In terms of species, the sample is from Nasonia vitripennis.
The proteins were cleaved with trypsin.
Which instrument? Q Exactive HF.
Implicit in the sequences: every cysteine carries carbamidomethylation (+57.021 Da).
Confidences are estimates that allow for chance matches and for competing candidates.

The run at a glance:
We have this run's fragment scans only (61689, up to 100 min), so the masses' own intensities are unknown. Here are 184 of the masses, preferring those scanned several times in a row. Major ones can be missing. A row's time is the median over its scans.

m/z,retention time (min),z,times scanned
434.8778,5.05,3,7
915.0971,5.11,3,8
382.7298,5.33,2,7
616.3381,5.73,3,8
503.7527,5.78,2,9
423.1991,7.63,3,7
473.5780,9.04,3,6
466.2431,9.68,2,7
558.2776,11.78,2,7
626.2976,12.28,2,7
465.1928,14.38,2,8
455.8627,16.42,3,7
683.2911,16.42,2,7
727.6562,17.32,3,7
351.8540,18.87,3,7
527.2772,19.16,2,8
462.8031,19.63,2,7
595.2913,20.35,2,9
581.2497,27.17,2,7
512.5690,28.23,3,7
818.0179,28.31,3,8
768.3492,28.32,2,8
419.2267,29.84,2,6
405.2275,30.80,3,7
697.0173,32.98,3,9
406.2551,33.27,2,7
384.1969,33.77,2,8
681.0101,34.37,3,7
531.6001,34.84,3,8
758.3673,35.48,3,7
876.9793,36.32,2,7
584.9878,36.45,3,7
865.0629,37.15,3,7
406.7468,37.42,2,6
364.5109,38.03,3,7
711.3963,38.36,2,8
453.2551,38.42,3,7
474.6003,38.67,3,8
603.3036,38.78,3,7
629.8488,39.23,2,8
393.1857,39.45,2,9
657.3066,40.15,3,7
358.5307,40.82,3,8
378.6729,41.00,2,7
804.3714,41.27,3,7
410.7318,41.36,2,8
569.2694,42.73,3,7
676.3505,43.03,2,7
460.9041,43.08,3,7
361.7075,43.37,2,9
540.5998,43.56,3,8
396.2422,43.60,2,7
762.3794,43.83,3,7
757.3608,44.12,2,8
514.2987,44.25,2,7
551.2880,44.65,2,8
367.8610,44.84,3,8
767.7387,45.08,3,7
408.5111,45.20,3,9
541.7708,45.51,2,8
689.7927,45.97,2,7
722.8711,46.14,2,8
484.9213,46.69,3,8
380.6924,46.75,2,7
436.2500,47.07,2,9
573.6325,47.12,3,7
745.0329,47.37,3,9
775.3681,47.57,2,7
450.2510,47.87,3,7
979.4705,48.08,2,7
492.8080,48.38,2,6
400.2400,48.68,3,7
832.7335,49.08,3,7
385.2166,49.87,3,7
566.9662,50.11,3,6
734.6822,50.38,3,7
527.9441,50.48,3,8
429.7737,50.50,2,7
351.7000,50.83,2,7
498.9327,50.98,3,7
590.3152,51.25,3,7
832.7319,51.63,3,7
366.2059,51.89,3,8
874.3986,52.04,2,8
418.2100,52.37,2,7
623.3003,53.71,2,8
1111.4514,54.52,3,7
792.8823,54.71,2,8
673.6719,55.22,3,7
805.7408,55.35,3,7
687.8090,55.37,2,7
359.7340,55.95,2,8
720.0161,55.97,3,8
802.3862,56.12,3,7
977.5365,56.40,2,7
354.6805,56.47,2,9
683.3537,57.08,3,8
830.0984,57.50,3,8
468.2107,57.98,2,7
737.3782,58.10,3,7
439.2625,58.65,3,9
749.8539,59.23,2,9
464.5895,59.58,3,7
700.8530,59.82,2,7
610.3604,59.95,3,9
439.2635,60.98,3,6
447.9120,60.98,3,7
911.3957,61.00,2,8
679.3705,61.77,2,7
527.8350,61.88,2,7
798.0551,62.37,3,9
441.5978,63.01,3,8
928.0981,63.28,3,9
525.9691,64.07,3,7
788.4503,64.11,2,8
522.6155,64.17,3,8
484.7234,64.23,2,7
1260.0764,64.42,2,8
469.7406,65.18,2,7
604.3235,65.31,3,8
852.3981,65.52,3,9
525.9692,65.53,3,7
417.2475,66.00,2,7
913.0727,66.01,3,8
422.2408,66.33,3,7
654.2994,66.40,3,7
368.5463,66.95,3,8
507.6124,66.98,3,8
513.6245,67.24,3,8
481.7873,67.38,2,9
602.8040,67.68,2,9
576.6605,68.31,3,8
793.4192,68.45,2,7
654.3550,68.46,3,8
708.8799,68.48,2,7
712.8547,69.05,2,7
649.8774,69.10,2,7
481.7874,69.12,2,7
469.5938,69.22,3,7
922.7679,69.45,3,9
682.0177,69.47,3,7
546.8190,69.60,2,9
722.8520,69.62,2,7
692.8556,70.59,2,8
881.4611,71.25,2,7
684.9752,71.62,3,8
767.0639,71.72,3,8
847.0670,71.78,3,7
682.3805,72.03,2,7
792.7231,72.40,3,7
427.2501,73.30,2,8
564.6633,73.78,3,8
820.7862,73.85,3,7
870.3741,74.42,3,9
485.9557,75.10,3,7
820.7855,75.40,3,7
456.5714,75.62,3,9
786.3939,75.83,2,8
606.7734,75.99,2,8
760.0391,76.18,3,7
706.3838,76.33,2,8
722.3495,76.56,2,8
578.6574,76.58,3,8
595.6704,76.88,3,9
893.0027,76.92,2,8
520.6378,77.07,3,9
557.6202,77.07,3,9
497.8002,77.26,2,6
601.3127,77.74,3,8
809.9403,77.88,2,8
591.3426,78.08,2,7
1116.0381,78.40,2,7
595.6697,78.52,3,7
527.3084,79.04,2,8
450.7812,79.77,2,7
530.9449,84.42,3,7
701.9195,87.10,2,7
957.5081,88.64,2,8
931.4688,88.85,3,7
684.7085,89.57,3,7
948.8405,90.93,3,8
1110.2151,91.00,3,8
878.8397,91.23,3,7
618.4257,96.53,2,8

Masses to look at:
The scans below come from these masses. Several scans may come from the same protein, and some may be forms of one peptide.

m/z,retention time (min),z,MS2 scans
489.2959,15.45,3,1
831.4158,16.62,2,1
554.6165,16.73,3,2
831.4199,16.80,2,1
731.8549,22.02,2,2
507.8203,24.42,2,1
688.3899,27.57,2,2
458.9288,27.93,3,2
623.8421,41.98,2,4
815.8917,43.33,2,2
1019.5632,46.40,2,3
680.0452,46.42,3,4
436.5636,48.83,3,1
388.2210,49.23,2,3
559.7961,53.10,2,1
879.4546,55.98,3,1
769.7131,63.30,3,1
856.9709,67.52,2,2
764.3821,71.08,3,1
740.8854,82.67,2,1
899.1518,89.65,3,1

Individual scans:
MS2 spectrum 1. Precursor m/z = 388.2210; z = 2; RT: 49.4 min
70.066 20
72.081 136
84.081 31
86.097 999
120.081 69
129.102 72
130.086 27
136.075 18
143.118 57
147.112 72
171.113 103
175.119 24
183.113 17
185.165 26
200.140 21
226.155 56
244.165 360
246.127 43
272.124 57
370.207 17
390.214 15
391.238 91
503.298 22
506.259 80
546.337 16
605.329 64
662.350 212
Ions assigned:
* 147.112 = y1 +K
* 244.165 = y2 +P
* 391.238 = y3 +F
* 506.259 = y4 +D
* 605.329 = y5 +V
* 662.350 = y6 +G
* 171.113 = b2 +LG
* 129.102 = y1-H2O
* 130.086 = y1-NH3
* 226.155 = y2-H2O
* 143.118 = a2
* 272.124 = internal GVD
* 70.066 = immonium P
* 72.081 = immonium V
* 84.081 = immonium K-NH3
* 86.097 = immonium L/I
* 120.081 = immonium F
Candidate: LGVDFPK
Certainty: 0.99

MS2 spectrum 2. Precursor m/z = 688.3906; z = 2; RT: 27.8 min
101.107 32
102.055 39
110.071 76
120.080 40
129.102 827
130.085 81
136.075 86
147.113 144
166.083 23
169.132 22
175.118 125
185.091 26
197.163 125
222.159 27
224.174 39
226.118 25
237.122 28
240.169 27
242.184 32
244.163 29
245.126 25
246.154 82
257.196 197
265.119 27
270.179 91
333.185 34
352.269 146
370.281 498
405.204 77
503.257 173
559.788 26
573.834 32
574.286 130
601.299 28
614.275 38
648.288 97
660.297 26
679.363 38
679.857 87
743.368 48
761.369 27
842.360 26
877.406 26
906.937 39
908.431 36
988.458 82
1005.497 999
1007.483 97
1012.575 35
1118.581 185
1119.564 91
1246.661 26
Ions assigned:
* 147.113 = y1 +K
* 405.204 = y4 +SGN
* 648.288 = y6 +NE
* 761.369 = y7 +L
* 908.431 = y8 +F
* 1005.497 = y9 +P
* 503.257 = y9 2+
* 1118.581 = y10 +I
* 559.788 = y10 2+
* 1246.661 = y11 +K
* 257.196 = b2 +KK
* 370.281 = b3 +I
* 129.102 = y1-H2O
* 130.085 = y1-NH3
* 743.368 = y7-H2O
* 988.458 = y9-NH3
* 240.169 = b2-NH3
* 352.269 = b3-H2O
* 101.107 = a1
* 679.363 = p-NH3 2+
* 242.184 = internal KI
* 245.126 = internal PF
* 102.055 = immonium E
* 120.080 = immonium F
Candidate: KKIPFLNESGNK via the M+1 peak
Certainty: 0.99

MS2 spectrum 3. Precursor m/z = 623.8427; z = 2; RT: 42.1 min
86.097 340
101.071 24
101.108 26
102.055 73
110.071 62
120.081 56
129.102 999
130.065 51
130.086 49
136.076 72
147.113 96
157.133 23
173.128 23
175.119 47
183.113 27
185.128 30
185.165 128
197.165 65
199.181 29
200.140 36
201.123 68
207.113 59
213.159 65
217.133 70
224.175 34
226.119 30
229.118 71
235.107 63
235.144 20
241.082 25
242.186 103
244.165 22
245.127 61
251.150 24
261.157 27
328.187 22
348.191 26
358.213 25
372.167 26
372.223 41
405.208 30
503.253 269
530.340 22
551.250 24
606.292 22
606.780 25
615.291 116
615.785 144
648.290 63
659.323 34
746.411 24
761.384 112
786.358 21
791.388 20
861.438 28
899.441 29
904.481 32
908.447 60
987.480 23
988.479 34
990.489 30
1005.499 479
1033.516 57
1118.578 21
Ions assigned:
* 147.113 = y1 +K
* 261.157 = y2 +N
* 405.208 = y4 +SG
* 648.290 = y6 +NE
* 761.384 = y7 +L
* 908.447 = y8 +F
* 1005.499 = y9 +P
* 503.253 = y9 2+
* 1118.578 = y10 +I
* 242.186 = b2 +KI
* 129.102 = y1-H2O
* 130.086 = y1-NH3
* 987.480 = y9-H2O
* 988.479 = y9-NH3
* 224.175 = b2-H2O
* 101.108 = a1
* 358.213 = internal IPF
* 86.097 = immonium L/I
* 102.055 = immonium E
* 120.081 = immonium F
Candidate: KIPFLNESGNK
Certainty: 0.99

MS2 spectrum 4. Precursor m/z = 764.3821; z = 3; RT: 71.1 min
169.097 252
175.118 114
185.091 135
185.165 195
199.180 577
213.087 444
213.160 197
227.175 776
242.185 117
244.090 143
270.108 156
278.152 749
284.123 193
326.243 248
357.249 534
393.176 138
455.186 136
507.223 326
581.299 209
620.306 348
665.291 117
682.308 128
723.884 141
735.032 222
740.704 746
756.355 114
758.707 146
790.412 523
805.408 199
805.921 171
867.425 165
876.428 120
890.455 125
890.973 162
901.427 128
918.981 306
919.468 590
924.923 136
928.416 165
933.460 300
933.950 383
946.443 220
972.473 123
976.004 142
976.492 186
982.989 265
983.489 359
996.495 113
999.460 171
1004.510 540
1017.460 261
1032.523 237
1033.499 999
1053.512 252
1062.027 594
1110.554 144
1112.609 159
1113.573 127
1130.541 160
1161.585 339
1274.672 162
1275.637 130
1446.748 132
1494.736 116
Ions assigned:
* 278.152 = y2 +MK
* 393.176 = y3 +D
* 507.223 = y4 +N
* 620.306 = y5 +I
* 790.412 = y7 +GI
* 919.468 = y8 +E
* 1033.499 = y9 +N
* 1161.585 = y10 +K
* 581.299 = y10 2+
* 1274.672 = y11 +L
* 1446.748 = y13 +TA
* 723.884 = y13 2+
* 805.408 = y14 2+ +Y
* 890.455 = y16 2+ +GL
* 918.981 = y17 2+ +G
* 976.004 = y18 2+ +N
* 1004.510 = y19 2+ +G
* 1062.027 = y20 2+ +D
* 1110.554 = y21 2+ +P
* 740.704 = y21 3+
* 169.097 = b2 +AP
* 284.123 = b3 +D
* 455.186 = b5 +GN
* 682.308 = b8 +GGL
* 946.443 = b10 +YT
* 1017.460 = b11 +A
* 1130.541 = b12 +L
* 901.427 = y8-H2O
* 1053.512 = y20-NH3 2+
* 665.291 = b8-NH3
* 928.416 = b10-H2O
* 999.460 = b11-H2O
* 758.707 = p-NH3 3+
* 185.091 = internal PD-CO
* 199.180 = internal II-CO
* 213.087 = internal PD
* 227.175 = internal II
* 242.185 = internal LK
* 244.090 = internal NE
* 270.108 = internal PDG
Candidate: APDGNGGLYTALKNEGIINDMK
Certainty: 0.99

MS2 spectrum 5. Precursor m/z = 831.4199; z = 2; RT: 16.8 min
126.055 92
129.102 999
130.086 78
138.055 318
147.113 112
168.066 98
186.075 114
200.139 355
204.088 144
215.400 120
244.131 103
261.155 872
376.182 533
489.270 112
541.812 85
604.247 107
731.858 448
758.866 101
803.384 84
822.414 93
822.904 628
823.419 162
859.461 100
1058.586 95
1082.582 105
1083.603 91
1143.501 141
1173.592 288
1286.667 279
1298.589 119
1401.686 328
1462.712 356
Ions assigned:
* 147.113 = y1 +K
* 261.155 = y2 +N
* 376.182 = y3 +D
* 489.270 = y4 +I
* 859.461 = y7 +EQL
* 1058.586 = y9 +AK
* 1462.712 = y13
* 731.858 = y13 2+
* 200.139 = b2 +AK
* 604.247 = b6
* 803.384 = b8 +AK
* 1173.592 = b11 +EQL
* 1286.667 = b12 +I
* 1401.686 = b13 +D
* 129.102 = y1-H2O
* 130.086 = y1-NH3
* 244.131 = y2-NH3
* 822.414 = p-H2O 2+
* 822.904 = p-NH3 2+
Candidate: AKSSDDAKEQLIDNK
Certainty: 0.99

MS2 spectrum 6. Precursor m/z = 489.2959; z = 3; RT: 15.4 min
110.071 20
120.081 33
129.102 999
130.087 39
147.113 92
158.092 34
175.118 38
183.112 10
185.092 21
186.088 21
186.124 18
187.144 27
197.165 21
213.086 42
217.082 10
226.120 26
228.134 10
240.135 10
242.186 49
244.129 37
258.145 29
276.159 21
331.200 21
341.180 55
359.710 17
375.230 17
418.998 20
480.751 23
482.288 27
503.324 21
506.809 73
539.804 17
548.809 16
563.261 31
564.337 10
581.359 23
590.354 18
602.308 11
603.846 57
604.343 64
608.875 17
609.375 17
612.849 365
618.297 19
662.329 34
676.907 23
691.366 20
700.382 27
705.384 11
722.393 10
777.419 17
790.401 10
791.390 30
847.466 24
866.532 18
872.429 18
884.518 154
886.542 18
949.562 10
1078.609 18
Ions assigned:
* 147.113 = y1 +K
* 276.159 = y2 +E
* 375.230 = y3 +V
* 503.324 = y4 +K
* 884.518 = y8
* 506.809 = y9 2+ +K
* 612.849 = y11 2+ +PD
* 676.907 = y12 2+ +K
* 242.186 = b2 +IK
* 482.288 = b9 2+
* 129.102 = y1-H2O
* 130.087 = y1-NH3
* 258.145 = y2-H2O
* 603.846 = y11-H2O 2+
* 604.343 = y11-NH3 2+
* 331.200 = b6-H2O 2+
* 609.375 = internal PNGIKV
Candidate: IKPDKPNGIKVEK
Certainty: 0.99

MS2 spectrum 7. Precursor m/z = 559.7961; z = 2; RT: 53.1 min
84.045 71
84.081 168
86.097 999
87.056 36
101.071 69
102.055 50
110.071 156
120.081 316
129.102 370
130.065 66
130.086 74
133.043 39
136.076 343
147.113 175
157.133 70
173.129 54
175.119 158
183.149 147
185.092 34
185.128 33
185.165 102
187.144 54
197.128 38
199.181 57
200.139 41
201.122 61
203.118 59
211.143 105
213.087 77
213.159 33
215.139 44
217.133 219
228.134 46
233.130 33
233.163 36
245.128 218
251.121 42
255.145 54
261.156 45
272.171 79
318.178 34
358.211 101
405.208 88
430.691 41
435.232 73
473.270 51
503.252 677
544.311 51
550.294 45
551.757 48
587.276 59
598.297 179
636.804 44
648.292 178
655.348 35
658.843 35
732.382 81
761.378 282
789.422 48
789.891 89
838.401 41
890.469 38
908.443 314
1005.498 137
Relative to scan 3, the neutral mass is about 128.09 Da lighter. Recurring here: scan 3's y1, y2, y4, y6, y7, y8, y9 and y9 2+.
Ions assigned:
* 147.113 = y1 +K
* 261.156 = y2 +N
* 318.178 = y3 +G
* 405.208 = y4 +S
* 648.292 = y6 +NE
* 761.378 = y7 +L
* 908.443 = y8 +F
* 1005.498 = y9 +P
* 503.252 = y9 2+
* 211.143 = b2 +IP
* 358.211 = b3 +F
* 129.102 = y1-H2O
* 130.086 = y1-NH3
* 183.149 = a2
* 200.139 = internal LN-CO
* 217.133 = internal PF-CO
* 228.134 = internal LN
* 245.128 = internal PF
* 84.045 = immonium E-H2O
* 84.081 = immonium K-NH3
* 86.097 = immonium L/I
* 87.056 = immonium N
* 102.055 = immonium E
* 120.081 = immonium F
Candidate: IPFLNESGNK
Certainty: 0.99

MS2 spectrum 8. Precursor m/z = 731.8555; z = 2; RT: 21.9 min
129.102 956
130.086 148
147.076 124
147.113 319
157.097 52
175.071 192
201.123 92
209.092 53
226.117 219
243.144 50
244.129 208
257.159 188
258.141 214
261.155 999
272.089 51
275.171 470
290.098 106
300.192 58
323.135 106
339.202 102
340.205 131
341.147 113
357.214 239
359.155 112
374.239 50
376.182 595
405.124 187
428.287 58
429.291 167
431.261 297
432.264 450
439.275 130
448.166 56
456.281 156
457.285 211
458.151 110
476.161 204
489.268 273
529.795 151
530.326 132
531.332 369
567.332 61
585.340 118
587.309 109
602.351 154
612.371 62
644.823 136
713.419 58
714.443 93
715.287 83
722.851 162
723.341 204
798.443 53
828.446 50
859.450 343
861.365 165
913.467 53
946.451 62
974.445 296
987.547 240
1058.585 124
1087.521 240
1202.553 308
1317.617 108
Against scan 5, the neutral mass is about 199.13 Da lighter. Shared peaks include that scan's y1, y2, y3, y4, y7 and y9. Moved by the same mass: scan 5's b6 to 405.124 (b4 here), b11 to 974.445 (b9 here), b12 to 1087.521 (b10 here), b13 to 1202.553 (b11 here).
Ions assigned:
* 147.113 = y1 +K
* 261.155 = y2 +N
* 376.182 = y3 +D
* 489.268 = y4 +I
* 602.351 = y5 +L
* 859.450 = y7 +EQ
* 987.547 = y8 +K
* 1058.585 = y9 +A
* 529.795 = y9 2+
* 587.309 = y10 2+ +D
* 644.823 = y11 2+ +D
* 175.071 = b2 +SS
* 290.098 = b3 +D
* 405.124 = b4 +D
* 476.161 = b5 +A
* 861.365 = b8 +KEQ
* 974.445 = b9 +L
* 1087.521 = b10 +I
* 1202.553 = b11 +D
* 129.102 = y1-H2O
* 130.086 = y1-NH3
* 243.144 = y2-H2O
* 244.129 = y2-NH3
* 359.155 = y3-NH3
* 272.089 = b3-H2O
* 458.151 = b5-H2O
* 715.287 = b7-H2O
* 147.076 = a2
* 448.166 = a5
* 946.451 = a9
* 722.851 = p-H2O 2+
* 723.341 = p-NH3 2+
Candidate: SSDDAKEQLIDNK
Certainty: 0.99

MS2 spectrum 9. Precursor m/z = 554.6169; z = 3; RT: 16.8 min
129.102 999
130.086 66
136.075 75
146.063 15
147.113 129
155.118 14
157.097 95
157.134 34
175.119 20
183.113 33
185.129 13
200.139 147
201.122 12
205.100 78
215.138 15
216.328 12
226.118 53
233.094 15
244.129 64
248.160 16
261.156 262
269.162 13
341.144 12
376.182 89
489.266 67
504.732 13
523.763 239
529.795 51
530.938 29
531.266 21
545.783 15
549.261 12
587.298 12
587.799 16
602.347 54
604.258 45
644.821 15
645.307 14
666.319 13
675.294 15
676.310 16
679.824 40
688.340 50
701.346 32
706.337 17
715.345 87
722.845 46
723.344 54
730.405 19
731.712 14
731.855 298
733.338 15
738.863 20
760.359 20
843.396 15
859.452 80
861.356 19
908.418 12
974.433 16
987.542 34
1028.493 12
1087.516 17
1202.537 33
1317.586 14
The same neutral mass as scan 5, in a different charge state and at about the same time. Recurring here: scan 5's b2, b6, y1, y2, y3, y4, y7 and y13 2+.
Ions assigned:
* 147.113 = y1 +K
* 261.156 = y2 +N
* 376.182 = y3 +D
* 489.266 = y4 +I
* 602.347 = y5 +L
* 730.405 = y6 +Q
* 859.452 = y7 +E
* 987.542 = y8 +K
* 529.795 = y9 2+ +A
* 644.821 = y11 2+ +DD
* 688.340 = y12 2+ +S
* 731.855 = y13 2+ +S
* 530.938 = y14 3+ +K
* 200.139 = b2 +AK
* 604.258 = b6
* 675.294 = b7 +A
* 701.346 = b13 2+
* 129.102 = y1-H2O
* 130.086 = y1-NH3
* 244.129 = y2-NH3
* 679.824 = y12-NH3 2+
* 722.845 = y13-H2O 2+
* 723.344 = y13-NH3 2+
* 183.113 = b2-NH3
* 269.162 = b3-H2O
Candidate: AKSSDDAKEQLIDNK
Certainty: 0.99

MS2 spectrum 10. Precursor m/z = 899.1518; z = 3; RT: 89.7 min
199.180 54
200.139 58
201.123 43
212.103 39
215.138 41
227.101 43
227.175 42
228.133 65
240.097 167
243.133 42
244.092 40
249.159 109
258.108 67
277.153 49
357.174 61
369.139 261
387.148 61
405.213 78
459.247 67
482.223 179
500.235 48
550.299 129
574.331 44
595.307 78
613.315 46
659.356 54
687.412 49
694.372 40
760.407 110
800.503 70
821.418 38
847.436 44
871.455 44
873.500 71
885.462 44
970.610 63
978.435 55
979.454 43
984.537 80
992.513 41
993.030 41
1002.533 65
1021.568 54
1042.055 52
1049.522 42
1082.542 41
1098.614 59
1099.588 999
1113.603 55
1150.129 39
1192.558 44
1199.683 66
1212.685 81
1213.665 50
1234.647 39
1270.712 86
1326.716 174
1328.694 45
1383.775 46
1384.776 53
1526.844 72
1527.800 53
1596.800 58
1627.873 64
Ions assigned:
* 459.247 = y3 +FHR
* 659.356 = y5 +SI
* 760.407 = y6 +T
* 873.500 = y7 +I
* 1002.533 = y8 +E
* 1099.588 = y9 +P
* 550.299 = y9 2+
* 1212.685 = y10 +I
* 1326.716 = y11 +N
* 1526.844 = y13 +SL
* 1627.873 = y14 +T
* 992.513 = y17 2+ +NEL
* 1042.055 = y18 2+ +V
* 1098.614 = y19 2+ +L
* 258.108 = b2 +EQ
* 387.148 = b3 +E
* 500.235 = b4 +L
* 613.315 = b5 +L
* 984.537 = y8-H2O
* 1082.542 = y9-NH3
* 240.097 = b2-H2O
* 369.139 = b3-H2O
* 482.223 = b4-H2O
* 595.307 = b5-H2O
* 694.372 = b6-H2O
* 199.180 = internal LL-CO
* 200.139 = internal LN-CO
* 201.123 = internal SL
* 215.138 = internal LT
* 227.101 = internal PE
* 227.175 = internal LL
* 228.133 = internal LN
* 243.133 = internal EL
* 244.092 = internal NE
* 357.174 = internal NEL
Candidate: EQELLVNELTSLNIPEITSIFHR
Certainty: 0.99

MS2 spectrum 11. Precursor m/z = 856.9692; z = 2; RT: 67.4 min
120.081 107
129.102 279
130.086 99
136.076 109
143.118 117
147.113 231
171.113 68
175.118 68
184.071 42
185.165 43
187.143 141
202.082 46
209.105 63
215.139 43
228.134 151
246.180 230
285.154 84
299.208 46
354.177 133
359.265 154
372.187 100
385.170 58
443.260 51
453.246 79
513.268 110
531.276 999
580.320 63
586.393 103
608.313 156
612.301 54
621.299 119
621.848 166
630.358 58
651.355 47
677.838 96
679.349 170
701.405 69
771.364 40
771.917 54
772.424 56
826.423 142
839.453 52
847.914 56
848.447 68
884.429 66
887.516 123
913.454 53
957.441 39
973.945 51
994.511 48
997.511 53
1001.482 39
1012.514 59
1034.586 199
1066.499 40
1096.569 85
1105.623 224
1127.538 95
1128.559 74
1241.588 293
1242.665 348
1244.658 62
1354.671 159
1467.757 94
Ions assigned:
* 147.113 = y1 +K
* 246.180 = y2 +V
* 359.265 = y3 +L
* 586.393 = y5 +NI
* 887.516 = y8 +SVD
* 1034.586 = y9 +F
* 1105.623 = y10 +A
* 1242.665 = y11 +H
* 621.848 = y11 2+
* 771.917 = y14 2+ +NSV
* 171.113 = b2 +GI
* 285.154 = b3 +N
* 372.187 = b4 +S
* 608.313 = b6 +VH
* 679.349 = b7 +A
* 826.423 = b8 +F
* 913.454 = b9 +S
* 1012.514 = b10 +V
* 1127.538 = b11 +D
* 1241.588 = b12 +N
* 621.299 = b12 2+
* 1354.671 = b13 +I
* 677.838 = b13 2+
* 1467.757 = b14 +L
* 129.102 = y1-H2O
* 130.086 = y1-NH3
* 354.177 = b4-H2O
* 453.246 = b5-H2O
* 994.511 = b10-H2O
* 612.301 = b12-H2O 2+
* 143.118 = a2
* 580.320 = a6
* 651.355 = a7
* 848.447 = p-NH3 2+
* 184.071 = internal NS-H2O
* 202.082 = internal NS
* 228.134 = internal IN
* 120.081 = immonium F
* 772.424 = y14 2+ isotope
Candidate: GINSVHAFSVDNILVK
Certainty: 0.99

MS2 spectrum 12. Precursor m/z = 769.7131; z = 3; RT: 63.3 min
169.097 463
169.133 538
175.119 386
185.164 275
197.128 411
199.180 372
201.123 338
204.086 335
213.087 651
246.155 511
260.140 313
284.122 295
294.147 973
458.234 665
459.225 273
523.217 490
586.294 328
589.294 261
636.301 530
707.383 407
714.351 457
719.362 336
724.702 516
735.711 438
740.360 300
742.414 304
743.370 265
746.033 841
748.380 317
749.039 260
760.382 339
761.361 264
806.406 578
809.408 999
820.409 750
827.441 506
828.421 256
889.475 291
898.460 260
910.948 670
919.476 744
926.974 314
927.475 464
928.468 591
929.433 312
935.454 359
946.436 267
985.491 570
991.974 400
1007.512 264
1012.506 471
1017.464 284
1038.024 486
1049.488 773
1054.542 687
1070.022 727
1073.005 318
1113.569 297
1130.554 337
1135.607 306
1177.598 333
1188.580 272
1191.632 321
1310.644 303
Compared with scan 4, the neutral mass is about 15.99 Da heavier. The peaks in common include scan 4's b2, b3, b10, b11 and b12. Shifted by that mass: scan 4's y2 to 294.147, y4 to 523.217, y5 to 636.301, y7 to 806.406, y8 to 935.454.
Ions assigned:
* 294.147 = y2 +M[+15.9949]K
* 523.217 = y4 +ND
* 636.301 = y5 +I
* 806.406 = y7 +GI
* 935.454 = y8 +E
* 1049.488 = y9 +N
* 1177.598 = y10 +K
* 589.294 = y10 2+
* 898.460 = y16 2+
* 926.974 = y17 2+ +G
* 1012.506 = y19 2+ +GN
* 1070.022 = y20 2+ +D
* 746.033 = y21 3+ +P
* 169.097 = b2 +AP
* 284.122 = b3 +D
* 946.436 = b10
* 1017.464 = b11 +A
* 1130.554 = b12 +L
* 1007.512 = b20 2+
* 459.225 = y8-H2O 2+
* 985.491 = y9-CH4SO
* 889.475 = y16-H2O 2+
* 1038.024 = y20-CH4SO 2+
* 748.380 = p-CH4SO 3+
* 927.475 = y17 2+ isotope
Candidate: APDGNGGLYTALKNEGIINDM[+15.9949]K
Certainty: 0.99
Looks chimeric with: HTLQNLLSVENQTLQQPDAR (3+, m/z 769.07): y1 175.119, y2 246.155, y4 458.234, y5 586.294, b6 707.383, y6 714.351, y7 827.441, b10 1135.607

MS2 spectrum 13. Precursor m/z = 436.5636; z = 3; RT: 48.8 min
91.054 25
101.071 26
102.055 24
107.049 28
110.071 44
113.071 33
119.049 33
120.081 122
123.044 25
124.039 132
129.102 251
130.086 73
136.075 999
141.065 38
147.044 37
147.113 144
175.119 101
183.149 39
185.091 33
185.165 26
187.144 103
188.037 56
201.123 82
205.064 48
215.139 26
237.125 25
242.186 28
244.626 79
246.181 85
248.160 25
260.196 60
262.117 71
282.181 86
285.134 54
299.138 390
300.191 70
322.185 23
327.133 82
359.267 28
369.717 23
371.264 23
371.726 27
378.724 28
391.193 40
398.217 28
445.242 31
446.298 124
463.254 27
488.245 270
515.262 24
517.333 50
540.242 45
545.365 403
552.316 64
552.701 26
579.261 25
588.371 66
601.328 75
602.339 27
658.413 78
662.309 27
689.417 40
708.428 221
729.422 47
Ions assigned:
* 175.119 = y1 +R
* 391.193 = y3 +SE
* 488.245 = y4 +P
* 244.626 = y4 2+
* 601.328 = y5 +L
* 729.422 = y6 +K
* 552.316 = y9 2+ +FNI
* 205.064 = b2 +GM[+15.9949]
* 579.261 = b5 +FNI
* 141.065 = b2-CH4SO
* 515.262 = b5-CH4SO
* 102.055 = immonium E
* 120.081 = immonium F
Candidate: GM[+15.9949]FNIKLPSER
Certainty: 0.99

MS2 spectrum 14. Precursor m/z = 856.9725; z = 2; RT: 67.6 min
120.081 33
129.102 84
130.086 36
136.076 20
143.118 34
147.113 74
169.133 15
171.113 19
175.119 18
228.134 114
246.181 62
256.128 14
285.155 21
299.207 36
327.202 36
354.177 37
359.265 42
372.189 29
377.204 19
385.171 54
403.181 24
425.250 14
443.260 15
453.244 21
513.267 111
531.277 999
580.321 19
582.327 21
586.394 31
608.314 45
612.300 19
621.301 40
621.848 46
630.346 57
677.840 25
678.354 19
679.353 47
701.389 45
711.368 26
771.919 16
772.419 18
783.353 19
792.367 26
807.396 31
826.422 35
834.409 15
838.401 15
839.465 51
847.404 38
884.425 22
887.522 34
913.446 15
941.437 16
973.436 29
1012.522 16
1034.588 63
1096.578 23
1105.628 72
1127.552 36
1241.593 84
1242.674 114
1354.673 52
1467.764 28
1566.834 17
The same precursor as scan 11 and at about the same time. The peaks in common include that scan's y3, y5, y8, y9, y10, y11, y11 2+ and y14 2+.
Ions assigned:
* 147.113 = y1 +K
* 246.181 = y2 +V
* 359.265 = y3 +L
* 586.394 = y5 +NI
* 887.522 = y8 +SVD
* 1034.588 = y9 +F
* 1105.628 = y10 +A
* 1242.674 = y11 +H
* 621.848 = y11 2+
* 771.919 = y14 2+ +NSV
* 171.113 = b2 +GI
* 285.155 = b3 +N
* 372.189 = b4 +S
* 608.314 = b6 +VH
* 679.353 = b7 +A
* 826.422 = b8 +F
* 913.446 = b9 +S
* 1012.522 = b10 +V
* 1127.552 = b11 +D
* 1241.593 = b12 +N
* 621.301 = b12 2+
* 1354.673 = b13 +I
* 677.840 = b13 2+
* 1467.764 = b14 +L
* 1566.834 = b15 +V
* 129.102 = y1-H2O
* 130.086 = y1-NH3
* 354.177 = b4-H2O
* 453.244 = b5-H2O
* 612.300 = b12-H2O 2+
* 143.118 = a2
* 580.321 = a6
* 120.081 = immonium F
* 772.419 = y14 2+ isotope
Candidate: GINSVHAFSVDNILVK
Certainty: 0.99

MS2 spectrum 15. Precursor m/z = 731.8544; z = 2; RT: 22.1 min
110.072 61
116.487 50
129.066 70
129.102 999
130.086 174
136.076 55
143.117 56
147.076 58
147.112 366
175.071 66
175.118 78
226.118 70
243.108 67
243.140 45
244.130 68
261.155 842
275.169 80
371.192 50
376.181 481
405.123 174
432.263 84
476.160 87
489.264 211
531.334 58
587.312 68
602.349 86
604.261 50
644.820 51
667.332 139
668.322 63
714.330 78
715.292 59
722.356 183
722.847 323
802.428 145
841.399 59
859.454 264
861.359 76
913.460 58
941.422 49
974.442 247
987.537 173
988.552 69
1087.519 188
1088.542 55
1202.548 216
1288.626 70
Same precursor as scan 8 and at about the same time. Recurring here: that scan's y2, y3, y4, y5, y7, y8, y10 2+ and y11 2+.
Ions assigned:
* 147.112 = y1 +K
* 261.155 = y2 +N
* 376.181 = y3 +D
* 489.264 = y4 +I
* 602.349 = y5 +L
* 859.454 = y7 +EQ
* 987.537 = y8 +K
* 587.312 = y10 2+ +DA
* 1288.626 = y11 +D
* 644.820 = y11 2+
* 175.071 = b2 +SS
* 405.123 = b4 +DD
* 476.160 = b5 +A
* 604.261 = b6 +K
* 861.359 = b8 +EQ
* 974.442 = b9 +L
* 1087.519 = b10 +I
* 1202.548 = b11 +D
* 129.102 = y1-H2O
* 130.086 = y1-NH3
* 244.130 = y2-NH3
* 715.292 = b7-H2O
* 147.076 = a2
* 722.847 = p-H2O 2+
* 371.192 = internal EQL
Candidate: SSDDAKEQLIDNK
Certainty: 0.99

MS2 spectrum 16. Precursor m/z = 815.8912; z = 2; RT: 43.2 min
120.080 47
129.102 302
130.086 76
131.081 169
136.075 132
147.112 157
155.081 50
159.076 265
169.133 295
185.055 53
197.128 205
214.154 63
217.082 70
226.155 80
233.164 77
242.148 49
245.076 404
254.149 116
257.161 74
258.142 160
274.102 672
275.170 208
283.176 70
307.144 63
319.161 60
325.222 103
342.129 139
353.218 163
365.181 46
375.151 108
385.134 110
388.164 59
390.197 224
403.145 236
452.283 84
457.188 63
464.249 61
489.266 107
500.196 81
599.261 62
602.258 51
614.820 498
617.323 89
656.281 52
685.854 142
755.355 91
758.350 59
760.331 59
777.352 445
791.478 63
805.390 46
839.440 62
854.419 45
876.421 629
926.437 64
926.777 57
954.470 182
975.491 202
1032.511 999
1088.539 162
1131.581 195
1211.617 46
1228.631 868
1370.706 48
Ions assigned:
* 147.112 = y1 +K
* 275.170 = y2 +Q
* 390.197 = y3 +D
* 489.266 = y4 +V
* 617.323 = y5 +Q
* 777.352 = y6 +C
* 876.421 = y7 +V
* 975.491 = y8 +V
* 1032.511 = y9 +G
* 1131.581 = y10 +V
* 1228.631 = y11 +P
* 614.820 = y11 2+
* 159.076 = b2 +SA
* 274.102 = b3 +D
* 403.145 = b4 +E
* 500.196 = b5 +P
* 599.261 = b6 +V
* 656.281 = b7 +G
* 755.355 = b8 +V
* 854.419 = b9 +V
* 129.102 = y1-H2O
* 130.086 = y1-NH3
* 257.161 = y2-H2O
* 258.142 = y2-NH3
* 760.331 = y6-NH3
* 385.134 = b4-H2O
* 131.081 = a2
* 375.151 = a4
* 169.133 = internal PV-CO
* 197.128 = internal PV
* 217.082 = internal DE-CO
* 245.076 = internal DE
* 254.149 = internal PVG
* 342.129 = internal DEP
* 353.218 = internal PVGV
* 388.164 = internal VCQ
* 452.283 = internal PVGVV
Candidate: SADEPVGVVCQVDQK
Certainty: 0.99

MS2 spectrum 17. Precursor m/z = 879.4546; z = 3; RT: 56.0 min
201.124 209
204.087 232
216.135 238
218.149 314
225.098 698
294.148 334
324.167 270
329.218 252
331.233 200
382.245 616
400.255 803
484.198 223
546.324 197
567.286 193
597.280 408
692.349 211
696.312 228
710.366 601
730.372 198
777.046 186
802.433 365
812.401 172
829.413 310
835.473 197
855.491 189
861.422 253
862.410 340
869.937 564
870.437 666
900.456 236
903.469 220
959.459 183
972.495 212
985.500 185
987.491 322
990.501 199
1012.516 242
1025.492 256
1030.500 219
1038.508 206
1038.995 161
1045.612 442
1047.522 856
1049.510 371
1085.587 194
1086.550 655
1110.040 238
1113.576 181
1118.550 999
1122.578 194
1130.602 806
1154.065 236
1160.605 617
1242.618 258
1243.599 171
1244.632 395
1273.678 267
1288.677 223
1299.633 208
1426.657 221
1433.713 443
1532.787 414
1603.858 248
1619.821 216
Ions assigned:
* 294.148 = y2 +M[+15.9949]K
* 1012.516 = y19 2+
* 1118.550 = y21 2+ +PD
* 1154.065 = y22 2+ +A
* 201.124 = b2 +IS
* 329.218 = b3 +K
* 400.255 = b4 +A
* 985.500 = y9-CH4SO
* 1086.550 = y21-CH4SO 2+
* 1110.040 = y21-NH3 2+
* 382.245 = b4-H2O
Candidate: ISKAPDGNGGLYTALKNEGIINDM[+15.9949]K via the M+1 peak
Certainty: 0.90

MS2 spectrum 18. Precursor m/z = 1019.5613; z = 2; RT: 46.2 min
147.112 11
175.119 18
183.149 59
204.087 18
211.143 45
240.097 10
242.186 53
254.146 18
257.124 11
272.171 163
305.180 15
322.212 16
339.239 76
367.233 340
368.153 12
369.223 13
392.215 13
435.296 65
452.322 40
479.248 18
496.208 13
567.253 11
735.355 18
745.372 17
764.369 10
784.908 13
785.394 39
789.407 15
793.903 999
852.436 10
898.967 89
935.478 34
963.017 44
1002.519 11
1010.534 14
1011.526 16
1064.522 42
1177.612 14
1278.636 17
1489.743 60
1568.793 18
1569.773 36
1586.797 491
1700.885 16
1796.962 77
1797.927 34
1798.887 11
Ions assigned:
* 147.112 = y1 +K
* 305.180 = y3 +SA
* 392.215 = y4 +S
* 479.248 = y5 +S
* 735.355 = y7 +QQ
* 935.478 = y9 +SI
* 1064.522 = y10 +E
* 1177.612 = y11 +I
* 1278.636 = y12 +T
* 1489.743 = y14 +PN
* 745.372 = y14 2+
* 1586.797 = y15 +P
* 793.903 = y15 2+
* 1796.962 = y17 +PI
* 898.967 = y17 2+
* 963.017 = y18 2+ +K
* 242.186 = b2 +IK
* 339.239 = b3 +P
* 452.322 = b4 +I
* 1568.793 = y15-H2O
* 1569.773 = y15-NH3
* 784.908 = y15-H2O 2+
* 785.394 = y15-NH3 2+
* 322.212 = b3-NH3
* 435.296 = b4-NH3
* 183.149 = internal PI-CO
* 211.143 = internal PI
* 257.124 = internal QQ
Candidate: IKPIPPNTIESIQQSSSAK
Certainty: 0.99

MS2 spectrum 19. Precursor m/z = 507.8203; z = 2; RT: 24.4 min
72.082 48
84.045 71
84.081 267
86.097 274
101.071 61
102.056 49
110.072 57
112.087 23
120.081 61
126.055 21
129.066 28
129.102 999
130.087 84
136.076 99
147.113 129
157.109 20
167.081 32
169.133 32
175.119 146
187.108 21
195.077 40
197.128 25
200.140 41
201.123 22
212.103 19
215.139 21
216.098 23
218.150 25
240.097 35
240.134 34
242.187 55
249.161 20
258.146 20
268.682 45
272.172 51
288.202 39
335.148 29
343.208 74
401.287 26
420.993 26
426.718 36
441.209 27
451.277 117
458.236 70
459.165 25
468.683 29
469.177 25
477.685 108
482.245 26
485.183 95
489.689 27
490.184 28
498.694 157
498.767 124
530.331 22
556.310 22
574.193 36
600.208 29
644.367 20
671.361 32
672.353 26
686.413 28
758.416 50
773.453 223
Ions assigned:
* 147.113 = y1 +K
* 218.150 = y2 +A
* 773.453 = y7
* 451.277 = y8 2+ +K
* 242.187 = b2 +IK
* 129.102 = y1-H2O
* 130.087 = y1-NH3
* 200.140 = y2-H2O
* 201.123 = y2-NH3
* 556.310 = y5-NH3
* 84.045 = immonium Q-NH3
* 84.081 = immonium K-NH3
* 86.097 = immonium L/I
* 101.071 = immonium Q
Candidate: IKSLQNLAK
Certainty: 0.99

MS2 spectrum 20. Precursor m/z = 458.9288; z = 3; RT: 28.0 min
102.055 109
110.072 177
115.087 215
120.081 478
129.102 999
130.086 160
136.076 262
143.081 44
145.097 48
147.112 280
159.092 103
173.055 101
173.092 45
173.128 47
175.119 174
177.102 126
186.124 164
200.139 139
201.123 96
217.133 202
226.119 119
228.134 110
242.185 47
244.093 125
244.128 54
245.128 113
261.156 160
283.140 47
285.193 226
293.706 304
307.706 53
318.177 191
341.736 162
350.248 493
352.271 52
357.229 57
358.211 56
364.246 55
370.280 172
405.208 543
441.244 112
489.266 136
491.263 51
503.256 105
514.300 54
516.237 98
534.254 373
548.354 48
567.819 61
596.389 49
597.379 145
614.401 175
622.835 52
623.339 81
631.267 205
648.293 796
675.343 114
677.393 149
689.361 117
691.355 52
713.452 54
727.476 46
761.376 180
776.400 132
Against scan 3, the neutral mass is about 128.09 Da heavier. Shared peaks include scan 3's y1, y2, y4, y6, y7 and y9 2+. Shifted by that mass: that scan's b2 to 370.280 (b3 here).
Ions assigned:
* 147.112 = y1 +K
* 261.156 = y2 +N
* 318.177 = y3 +G
* 405.208 = y4 +S
* 534.254 = y5 +E
* 648.293 = y6 +N
* 761.376 = y7 +L
* 503.256 = y9 2+ +PF
* 129.102 = b2 2+ +KK
* 370.280 = b3 +I
* 614.401 = b5 +PF
* 307.706 = b5 2+
* 364.246 = b6 2+ +L
* 130.086 = y1-NH3
* 244.128 = y2-NH3
* 516.237 = y5-H2O
* 631.267 = y6-NH3
* 352.271 = b3-H2O
* 596.389 = b5-H2O
* 597.379 = b5-NH3
* 200.139 = internal LN-CO
* 217.133 = internal PF-CO
* 228.134 = internal LN
* 242.185 = internal KI
* 244.093 = internal NE
* 245.128 = internal PF
* 358.211 = internal IPF
* 102.055 = immonium E
* 120.081 = immonium F
Candidate: KKIPFLNESGNK
Certainty: 0.99

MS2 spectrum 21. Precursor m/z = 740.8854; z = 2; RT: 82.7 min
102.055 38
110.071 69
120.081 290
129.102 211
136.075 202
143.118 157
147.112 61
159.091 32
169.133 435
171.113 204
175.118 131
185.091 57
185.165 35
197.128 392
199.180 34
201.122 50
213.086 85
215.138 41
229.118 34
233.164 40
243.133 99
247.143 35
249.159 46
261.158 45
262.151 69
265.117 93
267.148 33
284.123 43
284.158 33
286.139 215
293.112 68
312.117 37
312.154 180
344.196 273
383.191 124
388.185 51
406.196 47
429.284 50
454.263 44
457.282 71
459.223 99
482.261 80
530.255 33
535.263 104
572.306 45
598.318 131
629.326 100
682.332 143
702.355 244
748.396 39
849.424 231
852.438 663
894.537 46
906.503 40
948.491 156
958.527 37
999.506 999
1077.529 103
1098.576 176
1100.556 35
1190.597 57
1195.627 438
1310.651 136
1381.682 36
Ions assigned:
* 175.118 = y1 +R
* 262.151 = y2 +S
* 535.263 = y4 +CI
* 682.332 = y5 +F
* 852.438 = y7 +LG
* 999.506 = y8 +F
* 1098.576 = y9 +V
* 1195.627 = y10 +P
* 598.318 = y10 2+
* 1310.651 = y11 +D
* 1381.682 = y12 +A
* 171.113 = b2 +VA
* 286.139 = b3 +D
* 383.191 = b4 +P
* 482.261 = b5 +V
* 629.326 = b6 +F
* 143.118 = a2
* 454.263 = a5
* 169.133 = internal PV-CO
* 185.091 = internal DP-CO
* 197.128 = internal PV
* 201.122 = internal IS
* 213.086 = internal DP
* 233.164 = internal FL-CO
* 247.143 = internal VF
* 261.158 = internal FL
* 284.123 = internal ADP
* 312.154 = internal DPV
* 344.196 = internal PVF
* 457.282 = internal PVFL
* 459.223 = internal DPVF
* 120.081 = immonium F
Candidate: VADPVFLGFCISR
Certainty: 0.99

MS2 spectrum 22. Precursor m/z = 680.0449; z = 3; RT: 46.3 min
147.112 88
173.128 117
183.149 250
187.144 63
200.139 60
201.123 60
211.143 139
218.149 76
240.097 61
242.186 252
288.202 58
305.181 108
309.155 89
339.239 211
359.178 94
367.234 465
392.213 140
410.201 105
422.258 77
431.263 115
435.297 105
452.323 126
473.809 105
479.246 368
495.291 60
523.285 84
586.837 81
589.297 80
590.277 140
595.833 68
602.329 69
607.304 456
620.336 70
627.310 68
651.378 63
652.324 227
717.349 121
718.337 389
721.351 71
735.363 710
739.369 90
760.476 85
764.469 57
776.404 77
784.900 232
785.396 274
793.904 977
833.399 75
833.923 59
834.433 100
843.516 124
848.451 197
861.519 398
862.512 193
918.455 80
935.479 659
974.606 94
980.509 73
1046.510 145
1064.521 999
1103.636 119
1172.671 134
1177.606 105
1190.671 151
Same neutral mass as scan 18, at another charge and at about the same time. Shared peaks include scan 18's y3, y4, y5, y7, y9, y10, y11 and y15 2+.
Ions assigned:
* 147.112 = y1 +K
* 218.149 = y2 +A
* 305.181 = y3 +S
* 392.213 = y4 +S
* 479.246 = y5 +S
* 607.304 = y6 +Q
* 735.363 = y7 +Q
* 848.451 = y8 +I
* 935.479 = y9 +S
* 1064.521 = y10 +E
* 1177.606 = y11 +I
* 793.904 = y15 2+
* 242.186 = b2 +IK
* 339.239 = b3 +P
* 452.323 = b4 +I
* 760.476 = b7 +PPN
* 861.519 = b8 +T
* 431.263 = b8 2+
* 974.606 = b9 +I
* 1103.636 = b10 +E
* 1190.671 = b11 +S
* 200.139 = y2-H2O
* 201.123 = y2-NH3
* 590.277 = y6-NH3
* 717.349 = y7-H2O
* 718.337 = y7-NH3
* 359.178 = y7-H2O 2+
* 918.455 = y9-NH3
* 1046.510 = y10-H2O
* 784.900 = y15-H2O 2+
* 785.396 = y15-NH3 2+
* 435.297 = b4-NH3
* 843.516 = b8-H2O
* 422.258 = b8-H2O 2+
* 1172.671 = b11-H2O
* 586.837 = b11-H2O 2+
* 183.149 = internal PI-CO
* 211.143 = internal PI
* 309.155 = internal PPN
* 410.201 = internal PPNT
* 523.285 = internal PPNTI
* 620.336 = internal PIPPNT
Candidate: IKPIPPNTIESIQQSSSAK
Certainty: 0.99

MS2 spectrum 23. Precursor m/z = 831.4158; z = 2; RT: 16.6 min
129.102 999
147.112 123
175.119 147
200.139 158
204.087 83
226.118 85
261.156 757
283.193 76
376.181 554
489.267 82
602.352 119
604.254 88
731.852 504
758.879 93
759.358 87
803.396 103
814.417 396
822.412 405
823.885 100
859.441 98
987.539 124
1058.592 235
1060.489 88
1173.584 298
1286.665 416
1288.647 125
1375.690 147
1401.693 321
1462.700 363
The same precursor as scan 5 and at about the same time. The peaks in common include scan 5's y1, y2, y3, y4, y7, y9, y13 and y13 2+.
Ions assigned:
* 147.112 = y1 +K
* 261.156 = y2 +N
* 376.181 = y3 +D
* 489.267 = y4 +I
* 602.352 = y5 +L
* 859.441 = y7 +EQ
* 987.539 = y8 +K
* 1058.592 = y9 +A
* 1288.647 = y11 +DD
* 1375.690 = y12 +S
* 1462.700 = y13 +S
* 731.852 = y13 2+
* 200.139 = b2 +AK
* 604.254 = b6
* 803.396 = b8 +AK
* 1060.489 = b10 +EQ
* 1173.584 = b11 +L
* 1286.665 = b12 +I
* 1401.693 = b13 +D
* 129.102 = y1-H2O
* 822.412 = p-H2O 2+
Candidate: AKSSDDAKEQLIDNK
Certainty: 0.90

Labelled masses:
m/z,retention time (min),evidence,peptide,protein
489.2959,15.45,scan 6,IKPDKPNGIKVEK,UDP-N-acetylglucosamine diphosphorylase (A0A7M7G7M0)
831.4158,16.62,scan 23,AKSSDDAKEQLIDNK,UDP-N-acetylglucosamine diphosphorylase (A0A7M7G7M0)
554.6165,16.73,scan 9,AKSSDDAKEQLIDNK,UDP-N-acetylglucosamine diphosphorylase (A0A7M7G7M0)
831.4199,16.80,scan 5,AKSSDDAKEQLIDNK,UDP-N-acetylglucosamine diphosphorylase (A0A7M7G7M0)
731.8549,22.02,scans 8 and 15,SSDDAKEQLIDNK,UDP-N-acetylglucosamine diphosphorylase (A0A7M7G7M0)
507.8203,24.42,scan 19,IKSLQNLAK,UDP-N-acetylglucosamine diphosphorylase (A0A7M7G7M0)
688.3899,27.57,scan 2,KKIPFLNESGNK via the M+1 peak,UDP-N-acetylglucosamine diphosphorylase (A0A7M7G7M0)
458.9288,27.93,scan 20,KKIPFLNESGNK,UDP-N-acetylglucosamine diphosphorylase (A0A7M7G7M0)
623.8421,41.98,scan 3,KIPFLNESGNK,UDP-N-acetylglucosamine diphosphorylase (A0A7M7G7M0)
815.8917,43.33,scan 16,SADEPVGVVCQVDQK,UDP-N-acetylglucosamine diphosphorylase (A0A7M7G7M0)
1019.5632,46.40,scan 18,IKPIPPNTIESIQQSSSAK,UDP-N-acetylglucosamine diphosphorylase (A0A7M7G7M0)
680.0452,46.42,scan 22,IKPIPPNTIESIQQSSSAK,UDP-N-acetylglucosamine diphosphorylase (A0A7M7G7M0)
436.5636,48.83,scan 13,GM[+15.9949]FNIKLPSER,UDP-N-acetylglucosamine diphosphorylase (A0A7M7G7M0)
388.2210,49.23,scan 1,LGVDFPK,UDP-N-acetylglucosamine diphosphorylase (A0A7M7G7M0)
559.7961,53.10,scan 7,IPFLNESGNK,UDP-N-acetylglucosamine diphosphorylase (A0A7M7G7M0)
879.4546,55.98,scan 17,ISKAPDGNGGLYTALKNEGIINDM[+15.9949]K via the M+1 peak,UDP-N-acetylglucosamine diphosphorylase (A0A7M7G7M0)
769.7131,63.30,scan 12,APDGNGGLYTALKNEGIINDM[+15.9949]K,UDP-N-acetylglucosamine diphosphorylase (A0A7M7G7M0)
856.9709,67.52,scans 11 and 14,GINSVHAFSVDNILVK,UDP-N-acetylglucosamine diphosphorylase (A0A7M7G7M0)
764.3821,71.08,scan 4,APDGNGGLYTALKNEGIINDMK,UDP-N-acetylglucosamine diphosphorylase (A0A7M7G7M0)
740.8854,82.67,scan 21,VADPVFLGFCISR,UDP-N-acetylglucosamine diphosphorylase (A0A7M7G7M0)
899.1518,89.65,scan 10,EQELLVNELTSLNIPEITSIFHR,UDP-N-acetylglucosamine diphosphorylase (A0A7M7G7M0)

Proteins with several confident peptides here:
- Scans 1, 2, 3, 4, 5, 6, 7, 8, 9, 10, 11, 12, 13, 14, 15, 16, 17, 18, 19, 20, 21, 22 and 23: 16 peptides of UDP-N-acetylglucosamine diphosphorylase (100118725, A0A7M7G7M0). These scans cover residues 29-85, 115-132, 142-150, 215-239, 242-270, 283-297 and 355-379 of its 475 residues.